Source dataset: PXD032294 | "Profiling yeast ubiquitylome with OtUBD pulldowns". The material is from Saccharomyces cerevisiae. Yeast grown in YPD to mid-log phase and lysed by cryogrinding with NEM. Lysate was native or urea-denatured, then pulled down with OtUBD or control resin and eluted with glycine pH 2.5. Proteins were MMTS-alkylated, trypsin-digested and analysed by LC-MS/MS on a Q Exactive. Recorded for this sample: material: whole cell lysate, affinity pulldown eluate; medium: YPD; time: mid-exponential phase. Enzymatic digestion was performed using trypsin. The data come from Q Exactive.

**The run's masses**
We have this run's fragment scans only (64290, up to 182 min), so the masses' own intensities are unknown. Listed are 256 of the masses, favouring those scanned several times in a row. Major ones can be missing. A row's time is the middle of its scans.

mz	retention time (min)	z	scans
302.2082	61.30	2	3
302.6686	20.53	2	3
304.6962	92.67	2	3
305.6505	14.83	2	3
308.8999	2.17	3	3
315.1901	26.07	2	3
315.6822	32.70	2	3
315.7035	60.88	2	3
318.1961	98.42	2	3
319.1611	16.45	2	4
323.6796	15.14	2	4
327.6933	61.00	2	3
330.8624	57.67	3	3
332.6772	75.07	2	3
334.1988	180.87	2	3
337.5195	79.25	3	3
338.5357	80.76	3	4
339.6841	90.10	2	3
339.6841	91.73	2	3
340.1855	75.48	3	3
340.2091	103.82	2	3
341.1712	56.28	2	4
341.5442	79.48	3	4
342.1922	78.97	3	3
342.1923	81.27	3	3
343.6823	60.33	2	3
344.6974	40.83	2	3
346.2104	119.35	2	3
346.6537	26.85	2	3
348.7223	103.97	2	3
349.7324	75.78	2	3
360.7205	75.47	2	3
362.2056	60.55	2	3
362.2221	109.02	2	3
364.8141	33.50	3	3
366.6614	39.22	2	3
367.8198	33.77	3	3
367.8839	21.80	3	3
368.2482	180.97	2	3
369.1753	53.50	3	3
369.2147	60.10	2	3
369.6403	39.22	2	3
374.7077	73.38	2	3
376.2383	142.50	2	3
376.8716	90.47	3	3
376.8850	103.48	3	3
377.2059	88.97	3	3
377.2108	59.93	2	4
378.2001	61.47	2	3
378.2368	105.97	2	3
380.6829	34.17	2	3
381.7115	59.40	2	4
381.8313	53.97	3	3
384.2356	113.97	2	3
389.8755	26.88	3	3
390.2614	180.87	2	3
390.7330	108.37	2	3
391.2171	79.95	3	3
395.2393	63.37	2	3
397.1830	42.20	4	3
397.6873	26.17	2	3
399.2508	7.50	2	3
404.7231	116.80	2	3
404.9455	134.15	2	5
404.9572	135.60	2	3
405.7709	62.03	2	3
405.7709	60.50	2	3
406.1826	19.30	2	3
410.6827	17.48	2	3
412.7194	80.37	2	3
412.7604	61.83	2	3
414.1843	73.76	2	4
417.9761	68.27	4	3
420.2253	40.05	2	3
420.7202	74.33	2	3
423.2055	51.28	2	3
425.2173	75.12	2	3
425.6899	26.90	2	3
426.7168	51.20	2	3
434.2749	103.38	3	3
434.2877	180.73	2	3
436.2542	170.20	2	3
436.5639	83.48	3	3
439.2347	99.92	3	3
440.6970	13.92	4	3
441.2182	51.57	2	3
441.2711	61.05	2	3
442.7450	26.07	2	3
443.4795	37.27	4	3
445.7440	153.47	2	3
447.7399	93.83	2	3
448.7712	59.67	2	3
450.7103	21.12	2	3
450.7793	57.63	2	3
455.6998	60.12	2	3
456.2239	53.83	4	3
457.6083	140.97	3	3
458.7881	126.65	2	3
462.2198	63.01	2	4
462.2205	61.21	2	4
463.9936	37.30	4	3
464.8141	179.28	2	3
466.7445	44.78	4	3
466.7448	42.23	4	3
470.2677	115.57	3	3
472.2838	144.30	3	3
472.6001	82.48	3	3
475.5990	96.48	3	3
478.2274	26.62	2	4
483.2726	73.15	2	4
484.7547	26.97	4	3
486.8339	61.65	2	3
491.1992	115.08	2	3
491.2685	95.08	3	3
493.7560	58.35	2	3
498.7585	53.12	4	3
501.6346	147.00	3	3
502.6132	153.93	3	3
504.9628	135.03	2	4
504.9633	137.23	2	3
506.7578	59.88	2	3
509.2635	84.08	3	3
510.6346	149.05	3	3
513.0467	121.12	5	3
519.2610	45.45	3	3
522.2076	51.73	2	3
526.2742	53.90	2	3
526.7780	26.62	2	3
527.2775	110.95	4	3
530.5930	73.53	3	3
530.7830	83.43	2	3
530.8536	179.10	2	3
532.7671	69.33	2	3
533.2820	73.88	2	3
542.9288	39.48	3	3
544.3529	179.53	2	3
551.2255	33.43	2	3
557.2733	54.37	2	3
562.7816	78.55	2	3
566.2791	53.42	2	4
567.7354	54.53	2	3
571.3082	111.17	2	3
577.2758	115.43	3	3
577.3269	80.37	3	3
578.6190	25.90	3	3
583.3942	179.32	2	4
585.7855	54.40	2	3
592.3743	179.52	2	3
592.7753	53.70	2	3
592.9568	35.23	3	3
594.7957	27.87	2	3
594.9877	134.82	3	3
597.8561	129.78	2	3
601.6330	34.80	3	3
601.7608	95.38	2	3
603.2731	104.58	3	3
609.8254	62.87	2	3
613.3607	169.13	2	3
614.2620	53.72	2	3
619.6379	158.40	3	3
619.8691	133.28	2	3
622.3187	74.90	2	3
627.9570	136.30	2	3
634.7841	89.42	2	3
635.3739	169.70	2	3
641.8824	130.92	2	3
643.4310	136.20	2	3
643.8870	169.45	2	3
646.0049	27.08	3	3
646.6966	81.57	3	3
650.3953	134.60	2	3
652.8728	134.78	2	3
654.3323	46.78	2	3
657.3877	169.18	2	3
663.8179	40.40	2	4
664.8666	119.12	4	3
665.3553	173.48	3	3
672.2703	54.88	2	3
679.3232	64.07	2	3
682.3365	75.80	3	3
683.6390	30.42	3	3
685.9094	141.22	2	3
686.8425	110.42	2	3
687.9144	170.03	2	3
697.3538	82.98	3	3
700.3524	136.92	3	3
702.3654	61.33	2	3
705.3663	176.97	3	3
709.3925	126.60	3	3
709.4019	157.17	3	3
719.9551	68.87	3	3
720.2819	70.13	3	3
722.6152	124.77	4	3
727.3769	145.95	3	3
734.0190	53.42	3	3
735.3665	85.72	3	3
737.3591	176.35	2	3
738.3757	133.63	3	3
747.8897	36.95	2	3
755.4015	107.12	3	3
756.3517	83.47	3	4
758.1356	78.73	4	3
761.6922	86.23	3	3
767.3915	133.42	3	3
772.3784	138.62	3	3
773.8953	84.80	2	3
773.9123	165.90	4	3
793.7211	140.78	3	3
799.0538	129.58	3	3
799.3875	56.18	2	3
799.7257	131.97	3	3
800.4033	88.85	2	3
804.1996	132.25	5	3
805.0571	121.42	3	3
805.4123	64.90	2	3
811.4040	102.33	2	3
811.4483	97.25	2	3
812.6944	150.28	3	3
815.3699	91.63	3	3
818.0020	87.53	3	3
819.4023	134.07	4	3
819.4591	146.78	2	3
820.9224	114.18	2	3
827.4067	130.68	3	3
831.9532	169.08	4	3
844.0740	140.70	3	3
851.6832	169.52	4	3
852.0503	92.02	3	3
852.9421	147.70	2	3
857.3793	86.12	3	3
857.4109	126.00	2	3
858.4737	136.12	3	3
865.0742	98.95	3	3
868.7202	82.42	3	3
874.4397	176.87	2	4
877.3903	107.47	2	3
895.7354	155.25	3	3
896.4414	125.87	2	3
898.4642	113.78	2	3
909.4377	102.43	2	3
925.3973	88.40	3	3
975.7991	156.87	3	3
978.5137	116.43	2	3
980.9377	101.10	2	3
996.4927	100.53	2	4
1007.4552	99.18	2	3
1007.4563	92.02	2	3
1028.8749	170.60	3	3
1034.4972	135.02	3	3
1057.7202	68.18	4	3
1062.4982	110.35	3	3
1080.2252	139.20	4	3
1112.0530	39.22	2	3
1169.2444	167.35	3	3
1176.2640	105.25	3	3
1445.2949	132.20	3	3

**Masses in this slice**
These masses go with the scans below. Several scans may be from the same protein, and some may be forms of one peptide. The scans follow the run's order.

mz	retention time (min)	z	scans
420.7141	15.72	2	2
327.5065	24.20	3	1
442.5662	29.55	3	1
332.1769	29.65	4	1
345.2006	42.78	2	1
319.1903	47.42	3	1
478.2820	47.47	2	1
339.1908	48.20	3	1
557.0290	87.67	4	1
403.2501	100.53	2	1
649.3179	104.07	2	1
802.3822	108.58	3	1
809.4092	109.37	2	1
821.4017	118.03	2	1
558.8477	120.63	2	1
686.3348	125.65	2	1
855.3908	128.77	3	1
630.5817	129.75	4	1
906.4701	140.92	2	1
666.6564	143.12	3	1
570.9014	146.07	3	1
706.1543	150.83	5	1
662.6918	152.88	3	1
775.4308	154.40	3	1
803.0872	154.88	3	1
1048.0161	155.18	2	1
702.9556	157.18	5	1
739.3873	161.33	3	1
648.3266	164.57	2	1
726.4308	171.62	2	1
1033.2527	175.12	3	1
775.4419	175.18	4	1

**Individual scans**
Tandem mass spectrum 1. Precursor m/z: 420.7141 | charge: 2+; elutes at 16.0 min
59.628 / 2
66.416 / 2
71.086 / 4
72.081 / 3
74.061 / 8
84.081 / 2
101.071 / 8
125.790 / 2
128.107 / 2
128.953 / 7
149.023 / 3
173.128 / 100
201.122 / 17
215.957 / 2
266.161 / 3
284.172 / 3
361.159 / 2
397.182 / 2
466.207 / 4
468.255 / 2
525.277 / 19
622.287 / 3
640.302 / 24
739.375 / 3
Assignment: TVDGPSHK
Probability: 99%
From: Glyceraldehyde-3-phosphate dehydrogenase 3 (TDH3, P00359) (or a close relative)
Peak identities:
y(2) 284.172
y(4) 468.255
y(5) 525.277
y(6) 640.302
y(7) 739.375
b(2) 201.122
y(2)-H2O 266.161
y(6)-H2O 622.287
a(1) 74.061
a(2) 173.128
imm(V) 72.081
imm(K-NH3) 84.081

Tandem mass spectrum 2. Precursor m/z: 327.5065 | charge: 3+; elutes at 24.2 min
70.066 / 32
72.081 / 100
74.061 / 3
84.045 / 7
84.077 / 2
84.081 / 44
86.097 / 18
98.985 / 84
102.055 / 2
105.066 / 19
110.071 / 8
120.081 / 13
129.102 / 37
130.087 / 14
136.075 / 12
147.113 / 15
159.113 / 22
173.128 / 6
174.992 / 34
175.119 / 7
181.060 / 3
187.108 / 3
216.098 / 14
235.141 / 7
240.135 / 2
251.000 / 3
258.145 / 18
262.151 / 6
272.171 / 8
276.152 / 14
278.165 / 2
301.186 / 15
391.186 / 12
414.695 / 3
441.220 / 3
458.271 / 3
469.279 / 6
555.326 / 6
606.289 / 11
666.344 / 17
Assignment: VSQFKDEK
Probability: 99%
From: Nucleoporin NUP157 (NUP157, P40064)
Peak identities:
y(1) 147.113
y(1)(2+) 74.061
y(2) 276.152
y(3) 391.186
y(5) 666.344
y(7)(2+) 441.220
b(2) 187.108
y(1)-H2O 129.102
y(1)-NH3 130.087
y(2)-H2O 258.145
a(2) 159.113
imm(V) 72.081
imm(E-H2O) 84.045
imm(K-NH3) 84.081
imm(E) 102.055
imm(F) 120.081

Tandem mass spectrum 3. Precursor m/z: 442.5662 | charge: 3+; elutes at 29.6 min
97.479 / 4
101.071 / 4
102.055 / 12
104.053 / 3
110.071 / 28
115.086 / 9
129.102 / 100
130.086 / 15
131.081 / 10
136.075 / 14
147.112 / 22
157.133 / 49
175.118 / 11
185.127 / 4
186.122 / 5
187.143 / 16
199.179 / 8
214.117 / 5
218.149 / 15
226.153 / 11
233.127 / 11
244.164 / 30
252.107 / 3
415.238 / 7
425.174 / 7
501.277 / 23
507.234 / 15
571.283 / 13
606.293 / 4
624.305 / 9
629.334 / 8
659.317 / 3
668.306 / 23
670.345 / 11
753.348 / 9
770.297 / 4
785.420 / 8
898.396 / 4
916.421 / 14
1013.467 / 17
Assignment: AIKPYEENHPK
Probability: 99%
From: Signal transduction protein MDG1 (MDG1, P53885)
Peak identities:
y(1) 147.112
y(2) 244.164
y(5) 624.305
y(6) 753.348
y(7) 916.421
y(8) 1013.467
y(8)(2+) 507.234
y(9)(2+) 571.283
b(2) 185.127
y(1)-H2O 129.102
y(1)-NH3 130.086
y(2)-H2O 226.153
y(5)-H2O 606.293
y(7)-H2O 898.396
a(2) 157.133
int(NH) 252.107
imm(E) 102.055
imm(H) 110.071
imm(Y) 136.075

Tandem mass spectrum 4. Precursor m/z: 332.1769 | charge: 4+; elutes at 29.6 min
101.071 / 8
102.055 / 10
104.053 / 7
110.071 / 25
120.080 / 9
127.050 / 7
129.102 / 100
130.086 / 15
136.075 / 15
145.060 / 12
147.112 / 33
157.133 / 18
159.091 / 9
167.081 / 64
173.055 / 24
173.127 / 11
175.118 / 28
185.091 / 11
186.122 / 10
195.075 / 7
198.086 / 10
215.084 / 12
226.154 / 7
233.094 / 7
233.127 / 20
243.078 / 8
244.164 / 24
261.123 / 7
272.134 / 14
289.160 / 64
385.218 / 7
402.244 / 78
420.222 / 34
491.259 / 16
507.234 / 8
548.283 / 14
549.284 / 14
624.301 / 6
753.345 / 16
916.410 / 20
The same neutral mass as scan 3, in a different charge state and at about the same time. Recurring here: scan 3's y(1), y(2), y(5), y(6), y(7) and y(8)(2+).
Assignment: AIKPYEENHPK
Probability: 99%
From: Signal transduction protein MDG1 (MDG1, P53885)
Peak identities:
y(1) 147.112
y(2) 244.164
y(5) 624.301
y(6) 753.345
y(7) 916.410
y(8)(2+) 507.234
y(1)-H2O 129.102
y(1)-NH3 130.086
y(2)-H2O 226.154
a(2) 157.133
imm(E) 102.055
imm(H) 110.071
imm(Y) 136.075

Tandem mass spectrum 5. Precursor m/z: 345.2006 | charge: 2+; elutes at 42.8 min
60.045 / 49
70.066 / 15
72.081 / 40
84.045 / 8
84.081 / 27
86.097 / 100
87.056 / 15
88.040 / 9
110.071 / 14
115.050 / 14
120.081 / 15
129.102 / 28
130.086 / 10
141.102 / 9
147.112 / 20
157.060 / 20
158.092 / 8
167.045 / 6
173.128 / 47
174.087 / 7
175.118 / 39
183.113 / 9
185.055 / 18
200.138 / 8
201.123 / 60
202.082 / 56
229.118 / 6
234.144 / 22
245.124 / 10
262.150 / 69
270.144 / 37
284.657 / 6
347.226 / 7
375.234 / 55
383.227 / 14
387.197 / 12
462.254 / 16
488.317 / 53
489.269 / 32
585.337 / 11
Assignment: SILGSGR
Probability: 30%
Close rivals: SLGLSGR, probability 25%; none of these, probability 45%
The fragments do not clearly separate these candidates.
Peak identities under the best match:
y(1) 175.118
y(5) 489.269
b(2) 201.123
y(1)-NH3 158.092
y(6)-NH3 585.337
b(2)-H2O 183.113
a(1) 60.045
a(2) 173.128
int(GSG) 202.082
imm(L/I) 86.097

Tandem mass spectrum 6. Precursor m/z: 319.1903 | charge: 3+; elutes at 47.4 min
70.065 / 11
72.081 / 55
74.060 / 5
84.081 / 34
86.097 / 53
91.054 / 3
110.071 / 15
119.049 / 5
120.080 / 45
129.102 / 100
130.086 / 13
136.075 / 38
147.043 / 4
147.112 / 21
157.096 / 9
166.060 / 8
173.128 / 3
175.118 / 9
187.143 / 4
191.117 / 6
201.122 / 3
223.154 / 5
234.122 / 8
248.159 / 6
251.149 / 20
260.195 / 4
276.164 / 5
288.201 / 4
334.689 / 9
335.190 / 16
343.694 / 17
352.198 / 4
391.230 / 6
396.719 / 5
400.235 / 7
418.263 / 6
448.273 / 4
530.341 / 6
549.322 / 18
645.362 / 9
Assignment: GVLHTLSTK
Probability: 99%
From: Nucleoporin NUP157 (NUP157, P40064)
Peak identities:
y(1) 147.112
y(1)(2+) 74.060
y(2) 248.159
y(3) 335.190
y(4) 448.273
y(5) 549.322
y(6)(2+) 343.694
y(7)(2+) 400.235
b(2) 157.096
y(1)-NH3 130.086
y(6)-H2O(2+) 334.689
y(7)-H2O(2+) 391.230
a(2) 129.102
int(LS-CO) 173.128
int(LS) 201.122
int(LH-CO) 223.154
int(LH) 251.149
int(LHT) 352.198
imm(V) 72.081
imm(K-NH3) 84.081
imm(L/I) 86.097
imm(H) 110.071

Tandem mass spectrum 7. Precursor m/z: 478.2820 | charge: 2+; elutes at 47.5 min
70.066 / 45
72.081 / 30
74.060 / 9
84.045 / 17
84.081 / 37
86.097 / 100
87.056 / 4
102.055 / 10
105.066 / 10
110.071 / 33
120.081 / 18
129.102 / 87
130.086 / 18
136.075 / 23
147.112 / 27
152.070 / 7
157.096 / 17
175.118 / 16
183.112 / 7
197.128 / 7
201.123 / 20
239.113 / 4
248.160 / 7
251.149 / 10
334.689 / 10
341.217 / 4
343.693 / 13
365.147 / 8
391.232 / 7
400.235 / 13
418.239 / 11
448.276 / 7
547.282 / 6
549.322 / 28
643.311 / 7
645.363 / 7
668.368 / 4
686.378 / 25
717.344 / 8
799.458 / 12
Same neutral mass as scan 6, in a different charge state and at about the same time. Shared peaks include scan 6's b(2), y(1), y(2), y(4), y(5), y(6)(2+) and y(7)(2+).
Assignment: GVLHTLSTK
Probability: 99%
From: Nucleoporin NUP157 (NUP157, P40064)
Peak identities:
y(1) 147.112
y(2) 248.160
y(4) 448.276
y(5) 549.322
y(6) 686.378
y(6)(2+) 343.693
y(7) 799.458
y(7)(2+) 400.235
b(2) 157.096
y(1)-NH3 130.086
y(6)-H2O 668.368
y(6)-H2O(2+) 334.689
y(7)-H2O(2+) 391.232
a(2) 129.102
int(LS-H2O) 183.112
int(LS) 201.123
int(HT) 239.113
int(LH) 251.149
imm(V) 72.081
imm(T) 74.060
imm(K-NH3) 84.081
imm(L/I) 86.097
imm(H) 110.071

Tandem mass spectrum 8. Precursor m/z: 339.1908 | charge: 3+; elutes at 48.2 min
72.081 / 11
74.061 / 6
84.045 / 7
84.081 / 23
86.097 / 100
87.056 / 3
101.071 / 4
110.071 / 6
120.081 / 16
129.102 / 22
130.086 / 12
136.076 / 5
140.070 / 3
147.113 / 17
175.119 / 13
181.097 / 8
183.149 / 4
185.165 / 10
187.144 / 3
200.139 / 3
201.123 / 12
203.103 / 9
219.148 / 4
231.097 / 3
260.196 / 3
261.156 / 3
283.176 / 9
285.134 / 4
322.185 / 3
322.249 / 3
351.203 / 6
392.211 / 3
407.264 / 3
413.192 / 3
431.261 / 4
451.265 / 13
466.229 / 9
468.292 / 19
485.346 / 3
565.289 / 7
Assignment: ITEQHFIK
Probability: 90%
From: Peroxisomal biogenesis factor 3 (PEX3, P28795)
Peak identities:
y(1) 147.113
y(1)(2+) 74.061
y(2) 260.196
y(3) 407.264
y(1)-H2O 129.102
y(1)-NH3 130.086
y(6)-H2O(2+) 392.211
a(2) 187.144
int(TE-CO) 203.103
int(TE) 231.097
int(HF) 285.134
int(QHF) 413.192
imm(E-H2O) 84.045
imm(K-NH3) 84.081
imm(L/I) 86.097
imm(Q) 101.071
imm(H) 110.071
imm(F) 120.081

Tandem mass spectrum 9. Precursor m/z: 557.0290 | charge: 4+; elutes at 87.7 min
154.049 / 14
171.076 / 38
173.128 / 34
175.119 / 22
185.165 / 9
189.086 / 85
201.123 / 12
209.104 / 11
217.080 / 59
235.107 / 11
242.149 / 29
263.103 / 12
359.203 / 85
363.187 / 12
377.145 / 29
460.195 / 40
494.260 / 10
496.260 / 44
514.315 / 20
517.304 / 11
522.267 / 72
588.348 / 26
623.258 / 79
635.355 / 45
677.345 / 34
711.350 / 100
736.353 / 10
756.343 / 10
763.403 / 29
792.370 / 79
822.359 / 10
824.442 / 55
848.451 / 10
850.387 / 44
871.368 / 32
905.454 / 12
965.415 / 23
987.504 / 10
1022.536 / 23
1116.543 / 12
Assignment: SELQIHSSVQEYISQHPSR
Probability: 90%
From: Eukaryotic translation initiation factor 2A (YGR054W, P53235)
Peak identities:
y(1) 175.119
y(3) 359.203
y(4) 496.260
y(6) 711.350
y(7) 824.442
y(8) 987.504
y(8)(2+) 494.260
y(9) 1116.543
b(2) 217.080
a(2) 189.086

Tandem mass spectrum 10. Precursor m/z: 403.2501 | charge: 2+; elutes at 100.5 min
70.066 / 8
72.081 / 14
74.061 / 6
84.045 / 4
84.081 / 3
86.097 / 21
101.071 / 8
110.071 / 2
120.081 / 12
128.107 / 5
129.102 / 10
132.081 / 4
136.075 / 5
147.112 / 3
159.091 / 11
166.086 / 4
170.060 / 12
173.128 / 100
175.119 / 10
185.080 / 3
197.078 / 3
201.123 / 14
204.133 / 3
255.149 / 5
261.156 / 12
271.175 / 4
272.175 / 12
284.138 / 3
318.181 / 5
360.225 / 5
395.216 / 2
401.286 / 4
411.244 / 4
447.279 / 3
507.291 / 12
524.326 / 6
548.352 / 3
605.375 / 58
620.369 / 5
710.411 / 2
Assignment: TVGFLLR
Probability: 98%
From: Nucleoporin NUP157 (NUP157, P40064)
Peak identities:
y(1) 175.119
y(3) 401.286
y(4) 548.352
y(5) 605.375
b(2) 201.123
y(2)-NH3 271.175
a(1) 74.061
a(2) 173.128
int(GFL) 318.181
imm(V) 72.081
imm(L/I) 86.097
imm(F) 120.081

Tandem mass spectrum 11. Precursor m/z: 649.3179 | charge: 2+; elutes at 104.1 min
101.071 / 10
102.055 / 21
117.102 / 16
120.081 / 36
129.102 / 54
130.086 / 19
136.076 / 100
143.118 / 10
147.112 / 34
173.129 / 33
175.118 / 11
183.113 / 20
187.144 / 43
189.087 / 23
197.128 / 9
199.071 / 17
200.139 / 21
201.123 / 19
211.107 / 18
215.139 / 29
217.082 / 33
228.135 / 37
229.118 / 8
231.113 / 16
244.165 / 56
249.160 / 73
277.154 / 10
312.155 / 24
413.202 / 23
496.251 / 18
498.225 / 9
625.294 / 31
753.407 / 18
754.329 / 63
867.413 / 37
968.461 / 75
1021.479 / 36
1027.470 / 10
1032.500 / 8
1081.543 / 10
Assignment: DTLTLEEFSSR
Probability: 99%
From: Peroxisomal biogenesis factor 3 (PEX3, P28795)
Peak identities:
y(1) 175.118
y(4) 496.251
y(5) 625.294
y(6) 754.329
y(7) 867.413
y(8) 968.461
y(9) 1081.543
b(2) 217.082
b(2)-H2O 199.071
b(3)-H2O 312.155
b(4)-H2O 413.202
a(2) 189.087
imm(E) 102.055
imm(F) 120.081

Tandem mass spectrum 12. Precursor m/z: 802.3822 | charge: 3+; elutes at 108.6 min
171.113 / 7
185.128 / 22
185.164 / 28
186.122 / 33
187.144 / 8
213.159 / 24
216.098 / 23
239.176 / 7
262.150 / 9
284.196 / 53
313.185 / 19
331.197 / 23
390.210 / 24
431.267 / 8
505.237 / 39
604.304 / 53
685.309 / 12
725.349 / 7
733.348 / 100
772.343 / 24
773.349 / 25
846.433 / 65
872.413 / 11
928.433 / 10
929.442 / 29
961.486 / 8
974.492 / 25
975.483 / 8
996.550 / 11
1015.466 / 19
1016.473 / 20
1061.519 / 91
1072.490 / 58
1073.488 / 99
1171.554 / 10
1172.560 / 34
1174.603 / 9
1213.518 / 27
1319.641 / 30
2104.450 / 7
Assignment: VLEGDAGTEEETISQLEVDQSR
Probability: 99%
From: Nucleoporin NUP157 (NUP157, P40064)
Peak identities:
y(2) 262.150
y(3) 390.210
y(4) 505.237
y(5) 604.304
y(6) 733.348
y(7) 846.433
y(8) 974.492
y(9) 1061.519
y(10) 1174.603
b(2) 213.159
b(8)-H2O 725.349
b(12)-H2O 1213.518
a(2) 185.164
int(SQ) 216.098

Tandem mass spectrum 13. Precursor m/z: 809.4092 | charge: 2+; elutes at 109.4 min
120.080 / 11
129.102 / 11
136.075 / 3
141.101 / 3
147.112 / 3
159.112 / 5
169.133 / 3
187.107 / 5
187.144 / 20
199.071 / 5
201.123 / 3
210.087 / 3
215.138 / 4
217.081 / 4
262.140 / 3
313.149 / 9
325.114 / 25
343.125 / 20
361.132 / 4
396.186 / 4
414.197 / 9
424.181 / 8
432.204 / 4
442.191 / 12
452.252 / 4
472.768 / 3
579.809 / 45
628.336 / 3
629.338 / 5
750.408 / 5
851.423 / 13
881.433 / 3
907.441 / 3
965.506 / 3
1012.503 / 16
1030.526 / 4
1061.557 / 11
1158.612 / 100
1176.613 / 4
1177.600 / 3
Assignment: ESGSVPPISQNLFDK
Probability: 99%
From: Nucleoporin NUP157 (NUP157, P40064)
Peak identities:
y(1) 147.112
y(2) 262.140
y(7) 851.423
y(9) 1061.557
y(10) 1158.612
y(10)(2+) 579.809
y(11)(2+) 629.338
b(2) 217.081
b(4) 361.132
y(1)-H2O 129.102
b(2)-H2O 199.071
b(4)-H2O 343.125
b(5)-H2O 442.191
int(SV-CO) 159.112
int(SV) 187.107
int(IS) 201.123
imm(F) 120.080

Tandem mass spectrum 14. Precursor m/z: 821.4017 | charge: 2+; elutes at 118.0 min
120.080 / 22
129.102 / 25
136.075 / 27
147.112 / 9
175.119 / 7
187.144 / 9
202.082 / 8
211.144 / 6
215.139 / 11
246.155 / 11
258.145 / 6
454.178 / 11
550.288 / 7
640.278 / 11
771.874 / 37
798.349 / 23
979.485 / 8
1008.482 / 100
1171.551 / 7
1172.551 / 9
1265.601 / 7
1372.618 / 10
Assignment: VGLSNYPLSASVAC(+45.99)SK
Probability: 99%
From: Ribosomal RNA small subunit methyltransferase NEP1 (EMG1, Q06287)
Peak identities:
y(1) 147.112
y(4) 454.178
y(6) 640.278
y(8) 798.349
y(10) 1008.482
y(11) 1171.551
y(13) 1372.618
y(15)(2+) 771.874
a(2) 129.102
int(SN) 202.082
int(PL) 211.144
int(GLS) 258.145
imm(Y) 136.075
y(11) M+1 1172.551

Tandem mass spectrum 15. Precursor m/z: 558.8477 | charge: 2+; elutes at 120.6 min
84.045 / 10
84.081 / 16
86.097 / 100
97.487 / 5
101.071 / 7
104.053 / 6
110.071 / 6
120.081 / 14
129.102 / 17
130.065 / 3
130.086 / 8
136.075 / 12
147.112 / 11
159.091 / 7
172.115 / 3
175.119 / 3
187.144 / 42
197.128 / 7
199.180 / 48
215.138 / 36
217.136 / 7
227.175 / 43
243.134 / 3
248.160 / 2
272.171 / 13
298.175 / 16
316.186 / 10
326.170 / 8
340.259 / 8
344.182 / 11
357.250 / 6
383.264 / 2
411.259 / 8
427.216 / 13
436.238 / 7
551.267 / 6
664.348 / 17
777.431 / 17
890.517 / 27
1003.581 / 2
Assignment: ILLLLDSTTK
Probability: 99%
From: Origin recognition complex subunit 4 (ORC4, P54791)
Peak identities:
y(1) 147.112
y(2) 248.160
y(4) 436.238
y(5) 551.267
y(6) 664.348
y(7) 777.431
y(8) 890.517
b(2) 227.175
b(3) 340.259
y(1)-H2O 129.102
y(1)-NH3 130.086
a(2) 199.180
imm(K-NH3) 84.081
imm(L/I) 86.097

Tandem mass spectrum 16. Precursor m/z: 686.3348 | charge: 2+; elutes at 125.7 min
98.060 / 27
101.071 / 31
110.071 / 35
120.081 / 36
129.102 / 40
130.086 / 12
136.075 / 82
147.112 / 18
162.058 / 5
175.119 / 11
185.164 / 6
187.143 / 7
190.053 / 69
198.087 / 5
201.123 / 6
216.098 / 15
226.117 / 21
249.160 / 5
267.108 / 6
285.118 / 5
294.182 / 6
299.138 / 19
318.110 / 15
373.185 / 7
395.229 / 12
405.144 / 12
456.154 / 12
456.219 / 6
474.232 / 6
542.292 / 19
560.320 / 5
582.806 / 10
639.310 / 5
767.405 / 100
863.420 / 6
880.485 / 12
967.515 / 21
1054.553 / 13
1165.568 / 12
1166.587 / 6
Assignment: (+42.01)-M(+15.99)QSSLPQFTFK
Probability: 99%
From: Signal transduction protein MDG1 (MDG1, P53885)
Peak identities:
y(1) 147.112
y(2) 294.182
y(3) 395.229
y(4) 542.292
y(6) 767.405
y(7) 880.485
y(8) 967.515
y(9) 1054.553
b(1) 190.053
b(2) 318.110
b(3) 405.144
y(1)-H2O 129.102
y(1)-NH3 130.086
y(10)-NH3 1165.568
y(10)-H2O(2+) 582.806
a(1) 162.058
int(QS-H2O) 198.087
int(SL) 201.123
int(QS) 216.098
int(PQ) 226.117
int(PQF) 373.185
int(PQFT) 474.232
imm(Q) 101.071
imm(F) 120.081

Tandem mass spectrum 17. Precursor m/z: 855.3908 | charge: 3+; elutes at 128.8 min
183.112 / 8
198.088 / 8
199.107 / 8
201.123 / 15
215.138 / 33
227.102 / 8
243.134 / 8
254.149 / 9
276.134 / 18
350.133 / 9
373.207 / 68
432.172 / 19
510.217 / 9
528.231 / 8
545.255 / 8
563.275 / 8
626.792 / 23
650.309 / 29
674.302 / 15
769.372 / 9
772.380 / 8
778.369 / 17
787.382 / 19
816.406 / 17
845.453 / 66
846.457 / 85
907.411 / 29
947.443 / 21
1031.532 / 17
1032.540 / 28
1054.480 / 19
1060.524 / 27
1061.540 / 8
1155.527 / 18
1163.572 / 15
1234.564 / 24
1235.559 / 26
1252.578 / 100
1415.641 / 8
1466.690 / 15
Assignment: TSQDIELFQSYPTFEQSNTNSK
Probability: 90%
From: Eukaryotic translation initiation factor 2A (YGR054W, P53235)
Peak identities:
y(5) 563.275
y(6) 650.309
y(7) 778.369
y(8) 907.411
y(9) 1054.480
y(10) 1155.527
y(11) 1252.578
y(11)(2+) 626.792
y(12) 1415.641
b(4) 432.172
b(5) 545.255
b(6) 674.302
b(7) 787.382
y(11)-H2O 1234.564
y(11)-NH3 1235.559
b(5)-NH3 528.231
b(7)-H2O 769.372
int(PT) 199.107
int(IE-CO) 215.138
int(IE) 243.134
int(FQ) 276.134

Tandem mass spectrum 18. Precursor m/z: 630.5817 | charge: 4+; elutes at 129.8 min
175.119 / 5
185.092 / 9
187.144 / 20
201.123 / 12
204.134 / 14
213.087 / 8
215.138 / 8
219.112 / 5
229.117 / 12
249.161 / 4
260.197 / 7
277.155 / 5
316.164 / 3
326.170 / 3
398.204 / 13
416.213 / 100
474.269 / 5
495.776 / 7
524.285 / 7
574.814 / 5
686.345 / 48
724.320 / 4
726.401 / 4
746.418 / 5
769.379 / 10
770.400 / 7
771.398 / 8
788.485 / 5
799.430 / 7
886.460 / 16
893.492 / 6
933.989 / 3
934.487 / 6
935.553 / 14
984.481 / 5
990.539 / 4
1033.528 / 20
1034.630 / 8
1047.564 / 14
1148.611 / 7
Assignment: SPAFIHSIDENHHVFLNLTSLK
Probability: 90%
From: Pre-mRNA-splicing factor SAD1 (SAD1, P43589)
Peak identities:
y(2) 260.197
y(7) 788.485
y(8) 935.553
y(9) 1034.630
y(16)(2+) 933.989
b(2) 185.092
Looks chimeric with: ITGPFNMQIIK/2 at m/z 631.35, with b(2) 215.138, y(6) 746.418, y(7) 893.492, y(8) 990.539, y(9) 1047.564, y(10) 1148.611

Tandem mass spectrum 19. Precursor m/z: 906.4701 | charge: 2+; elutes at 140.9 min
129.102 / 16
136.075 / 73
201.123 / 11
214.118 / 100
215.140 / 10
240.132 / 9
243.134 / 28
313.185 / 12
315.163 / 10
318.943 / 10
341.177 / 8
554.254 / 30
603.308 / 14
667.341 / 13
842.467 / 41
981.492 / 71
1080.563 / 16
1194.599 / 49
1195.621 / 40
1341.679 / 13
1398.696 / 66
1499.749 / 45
Assignment: VNVTGFNVSNIISYER
Probability: 99%
From: Nucleoporin NUP157 (NUP157, P40064)
Peak identities:
y(4) 554.254
y(5) 667.341
y(8) 981.492
y(9) 1080.563
y(10) 1194.599
y(11) 1341.679
y(12) 1398.696
y(13) 1499.749
b(2) 214.118
b(3) 313.185
int(VT) 201.123
int(NVT) 315.163
imm(Y) 136.075

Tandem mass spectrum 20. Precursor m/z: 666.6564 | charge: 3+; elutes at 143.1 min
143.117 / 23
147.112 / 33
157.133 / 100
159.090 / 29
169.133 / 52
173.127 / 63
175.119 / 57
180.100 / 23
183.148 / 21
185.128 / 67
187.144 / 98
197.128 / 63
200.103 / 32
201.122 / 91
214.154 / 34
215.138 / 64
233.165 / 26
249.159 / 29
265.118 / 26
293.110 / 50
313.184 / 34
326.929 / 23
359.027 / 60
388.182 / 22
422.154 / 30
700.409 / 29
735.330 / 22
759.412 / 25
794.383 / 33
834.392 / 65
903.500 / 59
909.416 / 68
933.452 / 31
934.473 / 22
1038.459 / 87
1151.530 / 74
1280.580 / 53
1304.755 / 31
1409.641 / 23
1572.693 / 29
Assignment: LAQLYEELEDLQEC(+45.99)KK
Probability: 99%
From: Anaphase-promoting complex subunit CDC23 (CDC23, P16522)
Peak identities:
y(1) 147.112
y(6) 794.383
y(7) 909.416
y(8) 1038.459
y(9) 1151.530
y(10) 1280.580
y(11) 1409.641
y(12) 1572.693
b(2) 185.128
b(3) 313.184
y(13)-H2O(2+) 834.392
a(2) 157.133
int(YEE) 422.154

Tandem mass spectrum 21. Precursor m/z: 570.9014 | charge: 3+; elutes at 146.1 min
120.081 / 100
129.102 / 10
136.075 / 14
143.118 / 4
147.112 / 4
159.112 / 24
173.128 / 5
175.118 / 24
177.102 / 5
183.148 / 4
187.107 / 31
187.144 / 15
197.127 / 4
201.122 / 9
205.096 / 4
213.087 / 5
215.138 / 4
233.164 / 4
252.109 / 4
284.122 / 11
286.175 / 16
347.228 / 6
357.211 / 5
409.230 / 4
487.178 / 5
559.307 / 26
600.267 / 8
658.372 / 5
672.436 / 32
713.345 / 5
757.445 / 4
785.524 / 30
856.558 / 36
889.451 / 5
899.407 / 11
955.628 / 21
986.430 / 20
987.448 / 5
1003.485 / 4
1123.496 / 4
Assignment: FGSFC(+45.99)HSADILC(+45.99)YR
Probability: 99%
From: Nucleoporin NUP157 (NUP157, P40064)
Peak identities:
y(1) 175.118
y(3) 487.178
y(4) 600.267
y(5) 713.345
y(7) 899.407
y(8) 986.430
y(9) 1123.496
b(2) 205.096
a(2) 177.102
imm(F) 120.081
imm(Y) 136.075

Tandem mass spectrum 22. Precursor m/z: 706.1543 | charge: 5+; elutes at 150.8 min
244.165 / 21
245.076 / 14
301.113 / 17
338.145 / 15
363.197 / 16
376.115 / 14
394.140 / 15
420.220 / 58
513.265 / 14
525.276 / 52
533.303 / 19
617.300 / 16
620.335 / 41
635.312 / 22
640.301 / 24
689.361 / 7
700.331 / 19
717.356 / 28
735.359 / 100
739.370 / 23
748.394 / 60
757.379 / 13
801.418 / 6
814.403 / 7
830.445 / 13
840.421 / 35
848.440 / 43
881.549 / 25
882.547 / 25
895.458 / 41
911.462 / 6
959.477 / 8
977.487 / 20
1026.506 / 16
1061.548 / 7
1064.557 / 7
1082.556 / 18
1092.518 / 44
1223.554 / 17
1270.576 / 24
Assignment: VINDAFGIEEGLM(+15.99)TTVHSLTATQK(+114.03)TVDGPSHK
Probability: 40%
Close rivals: none of these, probability 60%
From: Glyceraldehyde-3-phosphate dehydrogenase 3 (TDH3, P00359), if the peptide is right
Peak identities:
y(5) 525.276
y(6) 640.301
y(7) 739.370
y(8) 840.421
y(9) 1082.556
y(19)(2+) 1061.548
b(5) 513.265
b(7) 717.356
b(8) 830.445
b(9) 959.477
y(9)-H2O 1064.557
b(7)-NH3 700.331
a(7) 689.361
int(NDA) 301.113

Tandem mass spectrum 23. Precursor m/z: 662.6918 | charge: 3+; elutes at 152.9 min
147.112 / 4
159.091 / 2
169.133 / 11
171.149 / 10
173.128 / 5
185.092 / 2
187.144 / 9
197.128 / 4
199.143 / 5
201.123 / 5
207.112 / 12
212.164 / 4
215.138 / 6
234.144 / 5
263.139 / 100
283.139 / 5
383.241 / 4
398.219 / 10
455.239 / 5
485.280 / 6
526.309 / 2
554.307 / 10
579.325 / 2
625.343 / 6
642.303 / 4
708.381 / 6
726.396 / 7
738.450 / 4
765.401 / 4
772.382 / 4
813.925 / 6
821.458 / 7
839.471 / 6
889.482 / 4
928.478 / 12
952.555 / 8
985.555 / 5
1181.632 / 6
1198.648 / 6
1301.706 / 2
Assignment: NQTLVEFSSELEILHVK
Probability: 90%
From: Pre-mRNA-splicing factor SAD1 (SAD1, P43589)
Peak identities:
y(1) 147.112
y(3) 383.241
y(6) 738.450
y(11) 1301.706

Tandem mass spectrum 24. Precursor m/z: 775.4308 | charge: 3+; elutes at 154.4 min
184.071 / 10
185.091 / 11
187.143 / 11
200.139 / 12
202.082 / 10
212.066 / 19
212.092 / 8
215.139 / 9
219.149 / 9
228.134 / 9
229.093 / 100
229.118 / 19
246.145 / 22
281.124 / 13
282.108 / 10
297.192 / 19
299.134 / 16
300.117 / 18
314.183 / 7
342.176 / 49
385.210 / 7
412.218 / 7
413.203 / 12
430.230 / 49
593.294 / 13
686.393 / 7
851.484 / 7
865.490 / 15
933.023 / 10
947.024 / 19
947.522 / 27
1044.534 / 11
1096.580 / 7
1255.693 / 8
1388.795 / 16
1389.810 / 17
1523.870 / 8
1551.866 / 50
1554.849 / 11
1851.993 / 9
Assignment: NNLPAKTFGASVRIFLYPSNI isolated at M+2
Probability: 90%
From: Large ribosomal subunit protein eL33A (RPL33A, P05744) (or a close relative)
Peak identities:
y(2) 246.145
y(4) 430.230
y(5) 593.294
b(2) 229.093
b(3) 342.176
b(16)(2+) 865.490
b(17)(2+) 947.024
y(2)-H2O 228.134
y(2)-NH3 229.118
y(4)-H2O 412.218
y(4)-NH3 413.203
b(2)-NH3 212.066
a(3) 314.183
int(SN-H2O) 184.071
int(PS) 185.091
int(AK) 200.139
int(SN) 202.082
int(PSN-H2O) 281.124
int(PAK) 297.192
int(PSN) 299.134
b(17)(2+) M+1 947.522

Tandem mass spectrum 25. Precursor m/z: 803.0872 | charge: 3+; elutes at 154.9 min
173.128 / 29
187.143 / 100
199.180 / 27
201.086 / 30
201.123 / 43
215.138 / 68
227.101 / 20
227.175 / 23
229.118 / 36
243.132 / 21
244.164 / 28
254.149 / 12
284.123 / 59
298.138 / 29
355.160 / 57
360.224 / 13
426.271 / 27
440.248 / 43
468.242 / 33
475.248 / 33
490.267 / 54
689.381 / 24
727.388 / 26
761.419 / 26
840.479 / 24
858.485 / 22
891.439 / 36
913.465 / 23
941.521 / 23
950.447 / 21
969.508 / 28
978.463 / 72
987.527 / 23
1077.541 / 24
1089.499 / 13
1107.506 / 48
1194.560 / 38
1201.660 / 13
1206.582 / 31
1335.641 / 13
Assignment: GPEAIILTGTFDDWKGTLPM(+15.99)VK isolated at M+2
Probability: 60%
Close rivals: none of these, probability 40%
From: Signal transduction protein MDG1 (MDG1, P53885), if the peptide is right
Peak identities:
y(4) 490.267
y(7) 761.419
y(17)(2+) 969.508
b(3) 284.123
b(4) 355.160
b(5) 468.242
y(4)-CH4SO 426.271
a(5) 440.248

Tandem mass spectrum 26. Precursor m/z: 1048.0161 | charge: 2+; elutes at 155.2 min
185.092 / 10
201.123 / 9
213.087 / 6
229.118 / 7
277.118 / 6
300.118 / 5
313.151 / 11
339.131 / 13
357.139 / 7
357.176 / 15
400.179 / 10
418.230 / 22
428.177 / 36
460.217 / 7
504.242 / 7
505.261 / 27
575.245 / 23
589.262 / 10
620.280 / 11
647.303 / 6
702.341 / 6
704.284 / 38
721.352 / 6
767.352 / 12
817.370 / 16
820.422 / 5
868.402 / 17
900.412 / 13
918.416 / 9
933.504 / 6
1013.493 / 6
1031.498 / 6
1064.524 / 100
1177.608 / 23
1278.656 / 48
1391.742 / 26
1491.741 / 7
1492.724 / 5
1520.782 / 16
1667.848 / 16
Assignment: DPSGAFEITLPVTFDSPSSK
Probability: 99%
From: Signal transduction protein MDG1 (MDG1, P53885)
Peak identities:
y(4) 418.230
y(5) 505.261
y(7) 767.352
y(8) 868.402
y(10) 1064.524
y(11) 1177.608
y(12) 1278.656
y(13) 1391.742
y(14) 1520.782
y(15) 1667.848
b(2) 213.087
b(3) 300.118
b(4) 357.139
b(5) 428.177
b(6) 575.245
b(7) 704.284
b(8) 817.370
b(9) 918.416
b(10) 1031.498
b(4)-H2O 339.131
b(9)-H2O 900.412
b(10)-H2O 1013.493
a(2) 185.092
a(5) 400.179
int(VT) 201.123
int(FE) 277.118
int(PSGA) 313.151
int(PSGAF) 460.217
int(PSGAFE) 589.262
int(PVTFDS) 647.303

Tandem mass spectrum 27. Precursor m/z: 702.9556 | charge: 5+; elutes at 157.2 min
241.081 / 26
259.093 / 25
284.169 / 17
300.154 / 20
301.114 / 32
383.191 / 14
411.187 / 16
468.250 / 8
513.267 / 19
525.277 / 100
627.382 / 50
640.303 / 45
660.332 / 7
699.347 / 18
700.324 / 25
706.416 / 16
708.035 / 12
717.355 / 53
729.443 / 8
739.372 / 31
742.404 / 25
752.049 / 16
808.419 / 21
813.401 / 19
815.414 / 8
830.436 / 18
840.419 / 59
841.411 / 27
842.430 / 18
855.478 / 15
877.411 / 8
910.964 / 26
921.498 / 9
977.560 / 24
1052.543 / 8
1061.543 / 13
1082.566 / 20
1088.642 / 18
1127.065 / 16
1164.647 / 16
Compared with scan 1, the neutral mass is about 2670.33 Da heavier. Shared peaks include scan 1's y(2), y(4), y(5), y(6) and y(7).
Assignment: VINDAFGIEEGLMTTVHSLTATQK(+114.04)TVDGPSHK
Probability: 90%
From: Glyceraldehyde-3-phosphate dehydrogenase 3 (TDH3, P00359)
Peak identities:
y(2) 284.169
y(4) 468.250
y(5) 525.277
y(6) 640.303
y(7) 739.372
y(8) 840.419
y(9) 1082.566
y(15)(2+) 842.430
y(16)(2+) 910.964
y(19)(2+) 1061.543
y(19)(3+) 708.035
y(20)(2+) 1127.065
y(22)(3+) 808.419
b(5) 513.267
b(6) 660.332
b(7) 717.355
b(8) 830.436
y(19)-H2O(2+) 1052.543
b(7)-NH3 700.324
b(8)-NH3 813.401
precursor-H2O(5+) 699.347
int(EE-H2O) 241.081
int(EE) 259.093
int(GIE) 300.154
int(NDA) 301.114

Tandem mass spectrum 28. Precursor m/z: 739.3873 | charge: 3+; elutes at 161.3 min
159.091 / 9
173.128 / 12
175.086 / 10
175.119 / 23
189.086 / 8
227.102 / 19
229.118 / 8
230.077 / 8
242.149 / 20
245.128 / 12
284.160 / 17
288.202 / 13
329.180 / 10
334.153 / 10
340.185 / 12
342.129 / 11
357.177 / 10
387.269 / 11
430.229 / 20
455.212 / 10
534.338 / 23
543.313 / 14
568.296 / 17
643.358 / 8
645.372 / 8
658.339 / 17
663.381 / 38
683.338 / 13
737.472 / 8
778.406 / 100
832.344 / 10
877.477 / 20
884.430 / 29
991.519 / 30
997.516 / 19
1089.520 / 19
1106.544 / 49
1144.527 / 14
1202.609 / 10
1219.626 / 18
Assignment: TSIQIDPELLDNVDEFVIR
Probability: 99%
From: Translation initiation factor eIF2B subunit epsilon (GCD6, P32501)
Peak identities:
y(1) 175.119
y(2) 288.202
y(3) 387.269
y(4) 534.338
y(5) 663.381
y(6) 778.406
y(7) 877.477
y(8) 991.519
y(9) 1106.544
y(10) 1219.626
b(2) 189.086
b(4) 430.229
b(5) 543.313
b(6) 658.339
b(8) 884.430
b(9) 997.516
y(5)-H2O 645.372
y(9)-NH3 1089.520
y(10)-NH3 1202.609
b(3)-H2O 284.160
int(PE) 227.102
int(ID) 229.118
int(DN) 230.077
int(IQ) 242.149
int(SIQ) 329.180
int(PEL) 340.185
int(DPE) 342.129
int(QID) 357.177
int(IDPE) 455.212
int(PELLD) 568.296

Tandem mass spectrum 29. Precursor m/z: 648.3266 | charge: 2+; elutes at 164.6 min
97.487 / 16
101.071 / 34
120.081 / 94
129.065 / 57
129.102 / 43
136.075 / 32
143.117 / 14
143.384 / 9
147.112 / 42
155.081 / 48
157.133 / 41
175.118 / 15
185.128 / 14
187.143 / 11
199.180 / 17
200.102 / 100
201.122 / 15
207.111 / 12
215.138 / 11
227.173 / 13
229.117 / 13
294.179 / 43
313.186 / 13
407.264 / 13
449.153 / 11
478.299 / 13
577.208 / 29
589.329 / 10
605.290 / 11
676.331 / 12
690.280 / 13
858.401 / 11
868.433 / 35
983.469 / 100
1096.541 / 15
Assignment: GAALDC(+45.99)LQALFK
Probability: 99%
From: Inhibitory regulator protein IRA1 (IRA1, P18963)
Peak identities:
y(1) 147.112
y(2) 294.179
y(3) 407.264
y(4) 478.299
y(7) 868.433
y(8) 983.469
y(9) 1096.541
b(2) 129.065
b(3) 200.102
b(4) 313.186
b(6) 577.208
y(1)-H2O 129.102
y(5)-NH3 589.329
a(2) 101.071
int(AL-CO) 157.133
int(AL) 185.128
int(LD-CO) 201.122
int(LD) 229.117
int(ALDC(+45.99)) 449.153
imm(F) 120.081

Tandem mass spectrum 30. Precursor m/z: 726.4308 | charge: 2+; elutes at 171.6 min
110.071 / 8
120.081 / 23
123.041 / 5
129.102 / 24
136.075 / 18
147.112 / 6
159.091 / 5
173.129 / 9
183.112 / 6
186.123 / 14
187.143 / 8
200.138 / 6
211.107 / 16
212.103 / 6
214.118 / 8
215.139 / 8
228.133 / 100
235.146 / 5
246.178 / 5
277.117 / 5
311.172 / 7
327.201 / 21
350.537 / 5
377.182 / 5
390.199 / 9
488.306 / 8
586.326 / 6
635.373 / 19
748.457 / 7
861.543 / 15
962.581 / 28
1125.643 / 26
Assignment: INVYTLIFEIVK
Probability: 99%
From: Nucleoporin NUP157 (NUP157, P40064)
Peak identities:
y(1) 147.112
y(2) 246.178
y(4) 488.306
y(5) 635.373
y(6) 748.457
y(7) 861.543
y(8) 962.581
y(9) 1125.643
b(2) 228.133
b(3) 327.201
y(1)-H2O 129.102
b(2)-NH3 211.107
a(2) 200.138
int(NV-CO) 186.123
int(TL-CO) 187.143
int(NV) 214.118
int(TL) 215.139
int(FE) 277.117
int(NVY) 377.182
int(IFE) 390.199
imm(F) 120.081
imm(Y) 136.075

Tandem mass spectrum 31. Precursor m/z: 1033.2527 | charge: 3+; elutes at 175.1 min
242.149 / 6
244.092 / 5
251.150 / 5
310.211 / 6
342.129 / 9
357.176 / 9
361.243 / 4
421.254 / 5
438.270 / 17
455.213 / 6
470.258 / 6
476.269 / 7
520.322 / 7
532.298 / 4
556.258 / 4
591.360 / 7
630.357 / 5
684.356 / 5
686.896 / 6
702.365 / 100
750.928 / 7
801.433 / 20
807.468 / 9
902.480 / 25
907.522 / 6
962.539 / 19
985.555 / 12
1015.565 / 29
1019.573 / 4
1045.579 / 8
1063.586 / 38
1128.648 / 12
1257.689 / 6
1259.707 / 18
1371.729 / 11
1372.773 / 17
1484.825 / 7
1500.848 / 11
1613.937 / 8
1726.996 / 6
Assignment: HLGIVAGGSGITPVLQILNEIITVPEDLTK
Probability: 99%
From: Plasma membrane-associated coenzyme Q6 reductase PGA3 (PGA3, Q12746)
Peak identities:
y(3) 361.243
y(4) 476.269
y(6) 702.365
y(7) 801.433
y(8) 902.480
y(9) 1015.565
y(10) 1128.648
y(11) 1257.689
y(12) 1371.729
y(13) 1484.825
b(2) 251.150
b(4) 421.254
b(5) 520.322
b(6) 591.360
b(11) 962.539
b(12) 1063.586
b(12)(2+) 532.298
b(14) 1259.707
b(14)(2+) 630.357
b(15)(2+) 686.896
b(16) 1500.848
b(16)(2+) 750.928
b(17) 1613.937
b(17)(2+) 807.468
b(20)(2+) 985.555
y(6)-H2O 684.356
b(12)-H2O 1045.579
int(LQ) 242.149
int(NE) 244.092
int(PVL) 310.211
int(PED) 342.129
int(LNE) 357.176
int(PVLQ) 438.270
int(PEDL) 455.213
int(ILNE) 470.258
int(PEDLT) 556.258

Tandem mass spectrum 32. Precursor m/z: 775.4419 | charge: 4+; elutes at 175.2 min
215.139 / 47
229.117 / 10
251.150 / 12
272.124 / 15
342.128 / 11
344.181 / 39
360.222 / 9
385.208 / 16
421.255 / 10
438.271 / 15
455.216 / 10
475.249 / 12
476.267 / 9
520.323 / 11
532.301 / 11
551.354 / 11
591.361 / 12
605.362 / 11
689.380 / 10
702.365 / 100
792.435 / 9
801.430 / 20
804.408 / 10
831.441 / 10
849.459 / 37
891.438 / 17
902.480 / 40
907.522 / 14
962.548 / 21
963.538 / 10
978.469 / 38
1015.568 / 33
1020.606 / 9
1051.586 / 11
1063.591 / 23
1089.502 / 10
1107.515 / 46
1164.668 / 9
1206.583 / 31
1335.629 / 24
Assignment: HLGIVAGGSGITPVLQILNEIITVPEDLTK isolated at M+1
Probability: 70%
Close rivals: HLGIVAGGSGITPVLQILN(+0.98)EIITVPEDLTK, probability 15%; none of these, probability 15%
Deamidation and a 13C precursor both add about 1 Da.
From: Plasma membrane-associated coenzyme Q6 reductase PGA3 (PGA3, Q12746)
Peak identities under the best match:
y(4) 476.267
y(6) 702.365
y(7) 801.430
y(8) 902.480
y(9) 1015.568
b(2) 251.150
b(4) 421.255
b(5) 520.323
b(6) 591.361
b(9) 792.435
b(10) 849.459
b(11) 962.548
b(12) 1063.591
b(12)(2+) 532.301
b(10)-H2O 831.441
int(IT) 215.139
int(DL) 229.117
int(PED) 342.128
int(PVLQ) 438.271
int(PEDL) 455.216
int(PVLQI) 551.354

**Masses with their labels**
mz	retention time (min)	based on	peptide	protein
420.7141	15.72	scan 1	TVDGPSHK	TDH3 (or a close relative)
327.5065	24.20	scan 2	VSQFKDEK	NUP157
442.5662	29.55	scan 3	AIKPYEENHPK	MDG1
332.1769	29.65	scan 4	AIKPYEENHPK	MDG1
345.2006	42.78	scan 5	SILGSGR (only a guess)	-
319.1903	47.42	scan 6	GVLHTLSTK	NUP157
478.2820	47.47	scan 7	GVLHTLSTK	NUP157
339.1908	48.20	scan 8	ITEQHFIK	PEX3
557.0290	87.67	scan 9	SELQIHSSVQEYISQHPSR	YGR054W
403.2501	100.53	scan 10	TVGFLLR	NUP157
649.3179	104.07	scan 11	DTLTLEEFSSR	PEX3
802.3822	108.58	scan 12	VLEGDAGTEEETISQLEVDQSR	NUP157
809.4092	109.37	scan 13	ESGSVPPISQNLFDK	NUP157
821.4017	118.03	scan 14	VGLSNYPLSASVAC(+45.99)SK	EMG1
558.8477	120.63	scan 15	ILLLLDSTTK	ORC4
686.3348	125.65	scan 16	(+42.01)-M(+15.99)QSSLPQFTFK	MDG1
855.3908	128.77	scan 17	TSQDIELFQSYPTFEQSNTNSK	YGR054W
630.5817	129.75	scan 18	SPAFIHSIDENHHVFLNLTSLK	SAD1
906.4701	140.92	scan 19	VNVTGFNVSNIISYER	NUP157
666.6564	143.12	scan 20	LAQLYEELEDLQEC(+45.99)KK	CDC23
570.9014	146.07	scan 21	FGSFC(+45.99)HSADILC(+45.99)YR	NUP157
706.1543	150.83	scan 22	VINDAFGIEEGLM(+15.99)TTVHSLTATQK(+114.03)TVDGPSHK (only a guess)	TDH3, if the peptide is right
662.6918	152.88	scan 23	NQTLVEFSSELEILHVK	SAD1
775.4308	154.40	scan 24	NNLPAKTFGASVRIFLYPSNI isolated at M+2	RPL33A (or a close relative)
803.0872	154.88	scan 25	GPEAIILTGTFDDWKGTLPM(+15.99)VK isolated at M+2 (uncertain)	MDG1, if the peptide is right
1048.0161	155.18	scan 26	DPSGAFEITLPVTFDSPSSK	MDG1
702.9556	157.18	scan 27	VINDAFGIEEGLMTTVHSLTATQK(+114.04)TVDGPSHK	TDH3
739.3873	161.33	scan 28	TSIQIDPELLDNVDEFVIR	GCD6
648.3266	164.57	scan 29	GAALDC(+45.99)LQALFK	IRA1
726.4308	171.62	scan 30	INVYTLIFEIVK	NUP157
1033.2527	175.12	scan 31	HLGIVAGGSGITPVLQILNEIITVPEDLTK	PGA3
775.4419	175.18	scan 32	HLGIVAGGSGITPVLQILNEIITVPEDLTK isolated at M+1 (uncertain)	PGA3

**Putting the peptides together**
- Scans 1 and 27: 2 peptides of Glyceraldehyde-3-phosphate dehydrogenase 3 (TDH3, P00359). These scans cover residues 161-192 of its 332 residues. 1 of the peptides could also come from a close relative. Scan 22 may belong here too.
- Scans 2, 6, 7, 10, 12, 13, 19, 21 and 30: 8 peptides of Nucleoporin NUP157 (NUP157, P40064). These scans cover residues 253-268, 330-360, 682-696, 892-905, 963-969, 1002-1013 and 1225-1232 of its 1391 residues.
- Scans 3, 4, 16 and 26: 3 peptides of Signal transduction protein MDG1 (MDG1, P53885). These scans cover residues 1-11, 37-56 and 195-205 of its 366 residues. Scan 25 may belong here too.
- Scans 8 and 11: 2 peptides of Peroxisomal biogenesis factor 3 (PEX3, P28795). These scans cover residues 50-57 and 260-270 of its 441 residues.
- Scans 9 and 17: 2 peptides of Eukaryotic translation initiation factor 2A (YGR054W, P53235). These scans cover residues 9-30 and 473-491 of its 642 residues.
- Scans 18 and 23: 2 peptides of Pre-mRNA-splicing factor SAD1 (SAD1, P43589). These scans cover residues 74-95 and 360-376 of its 448 residues.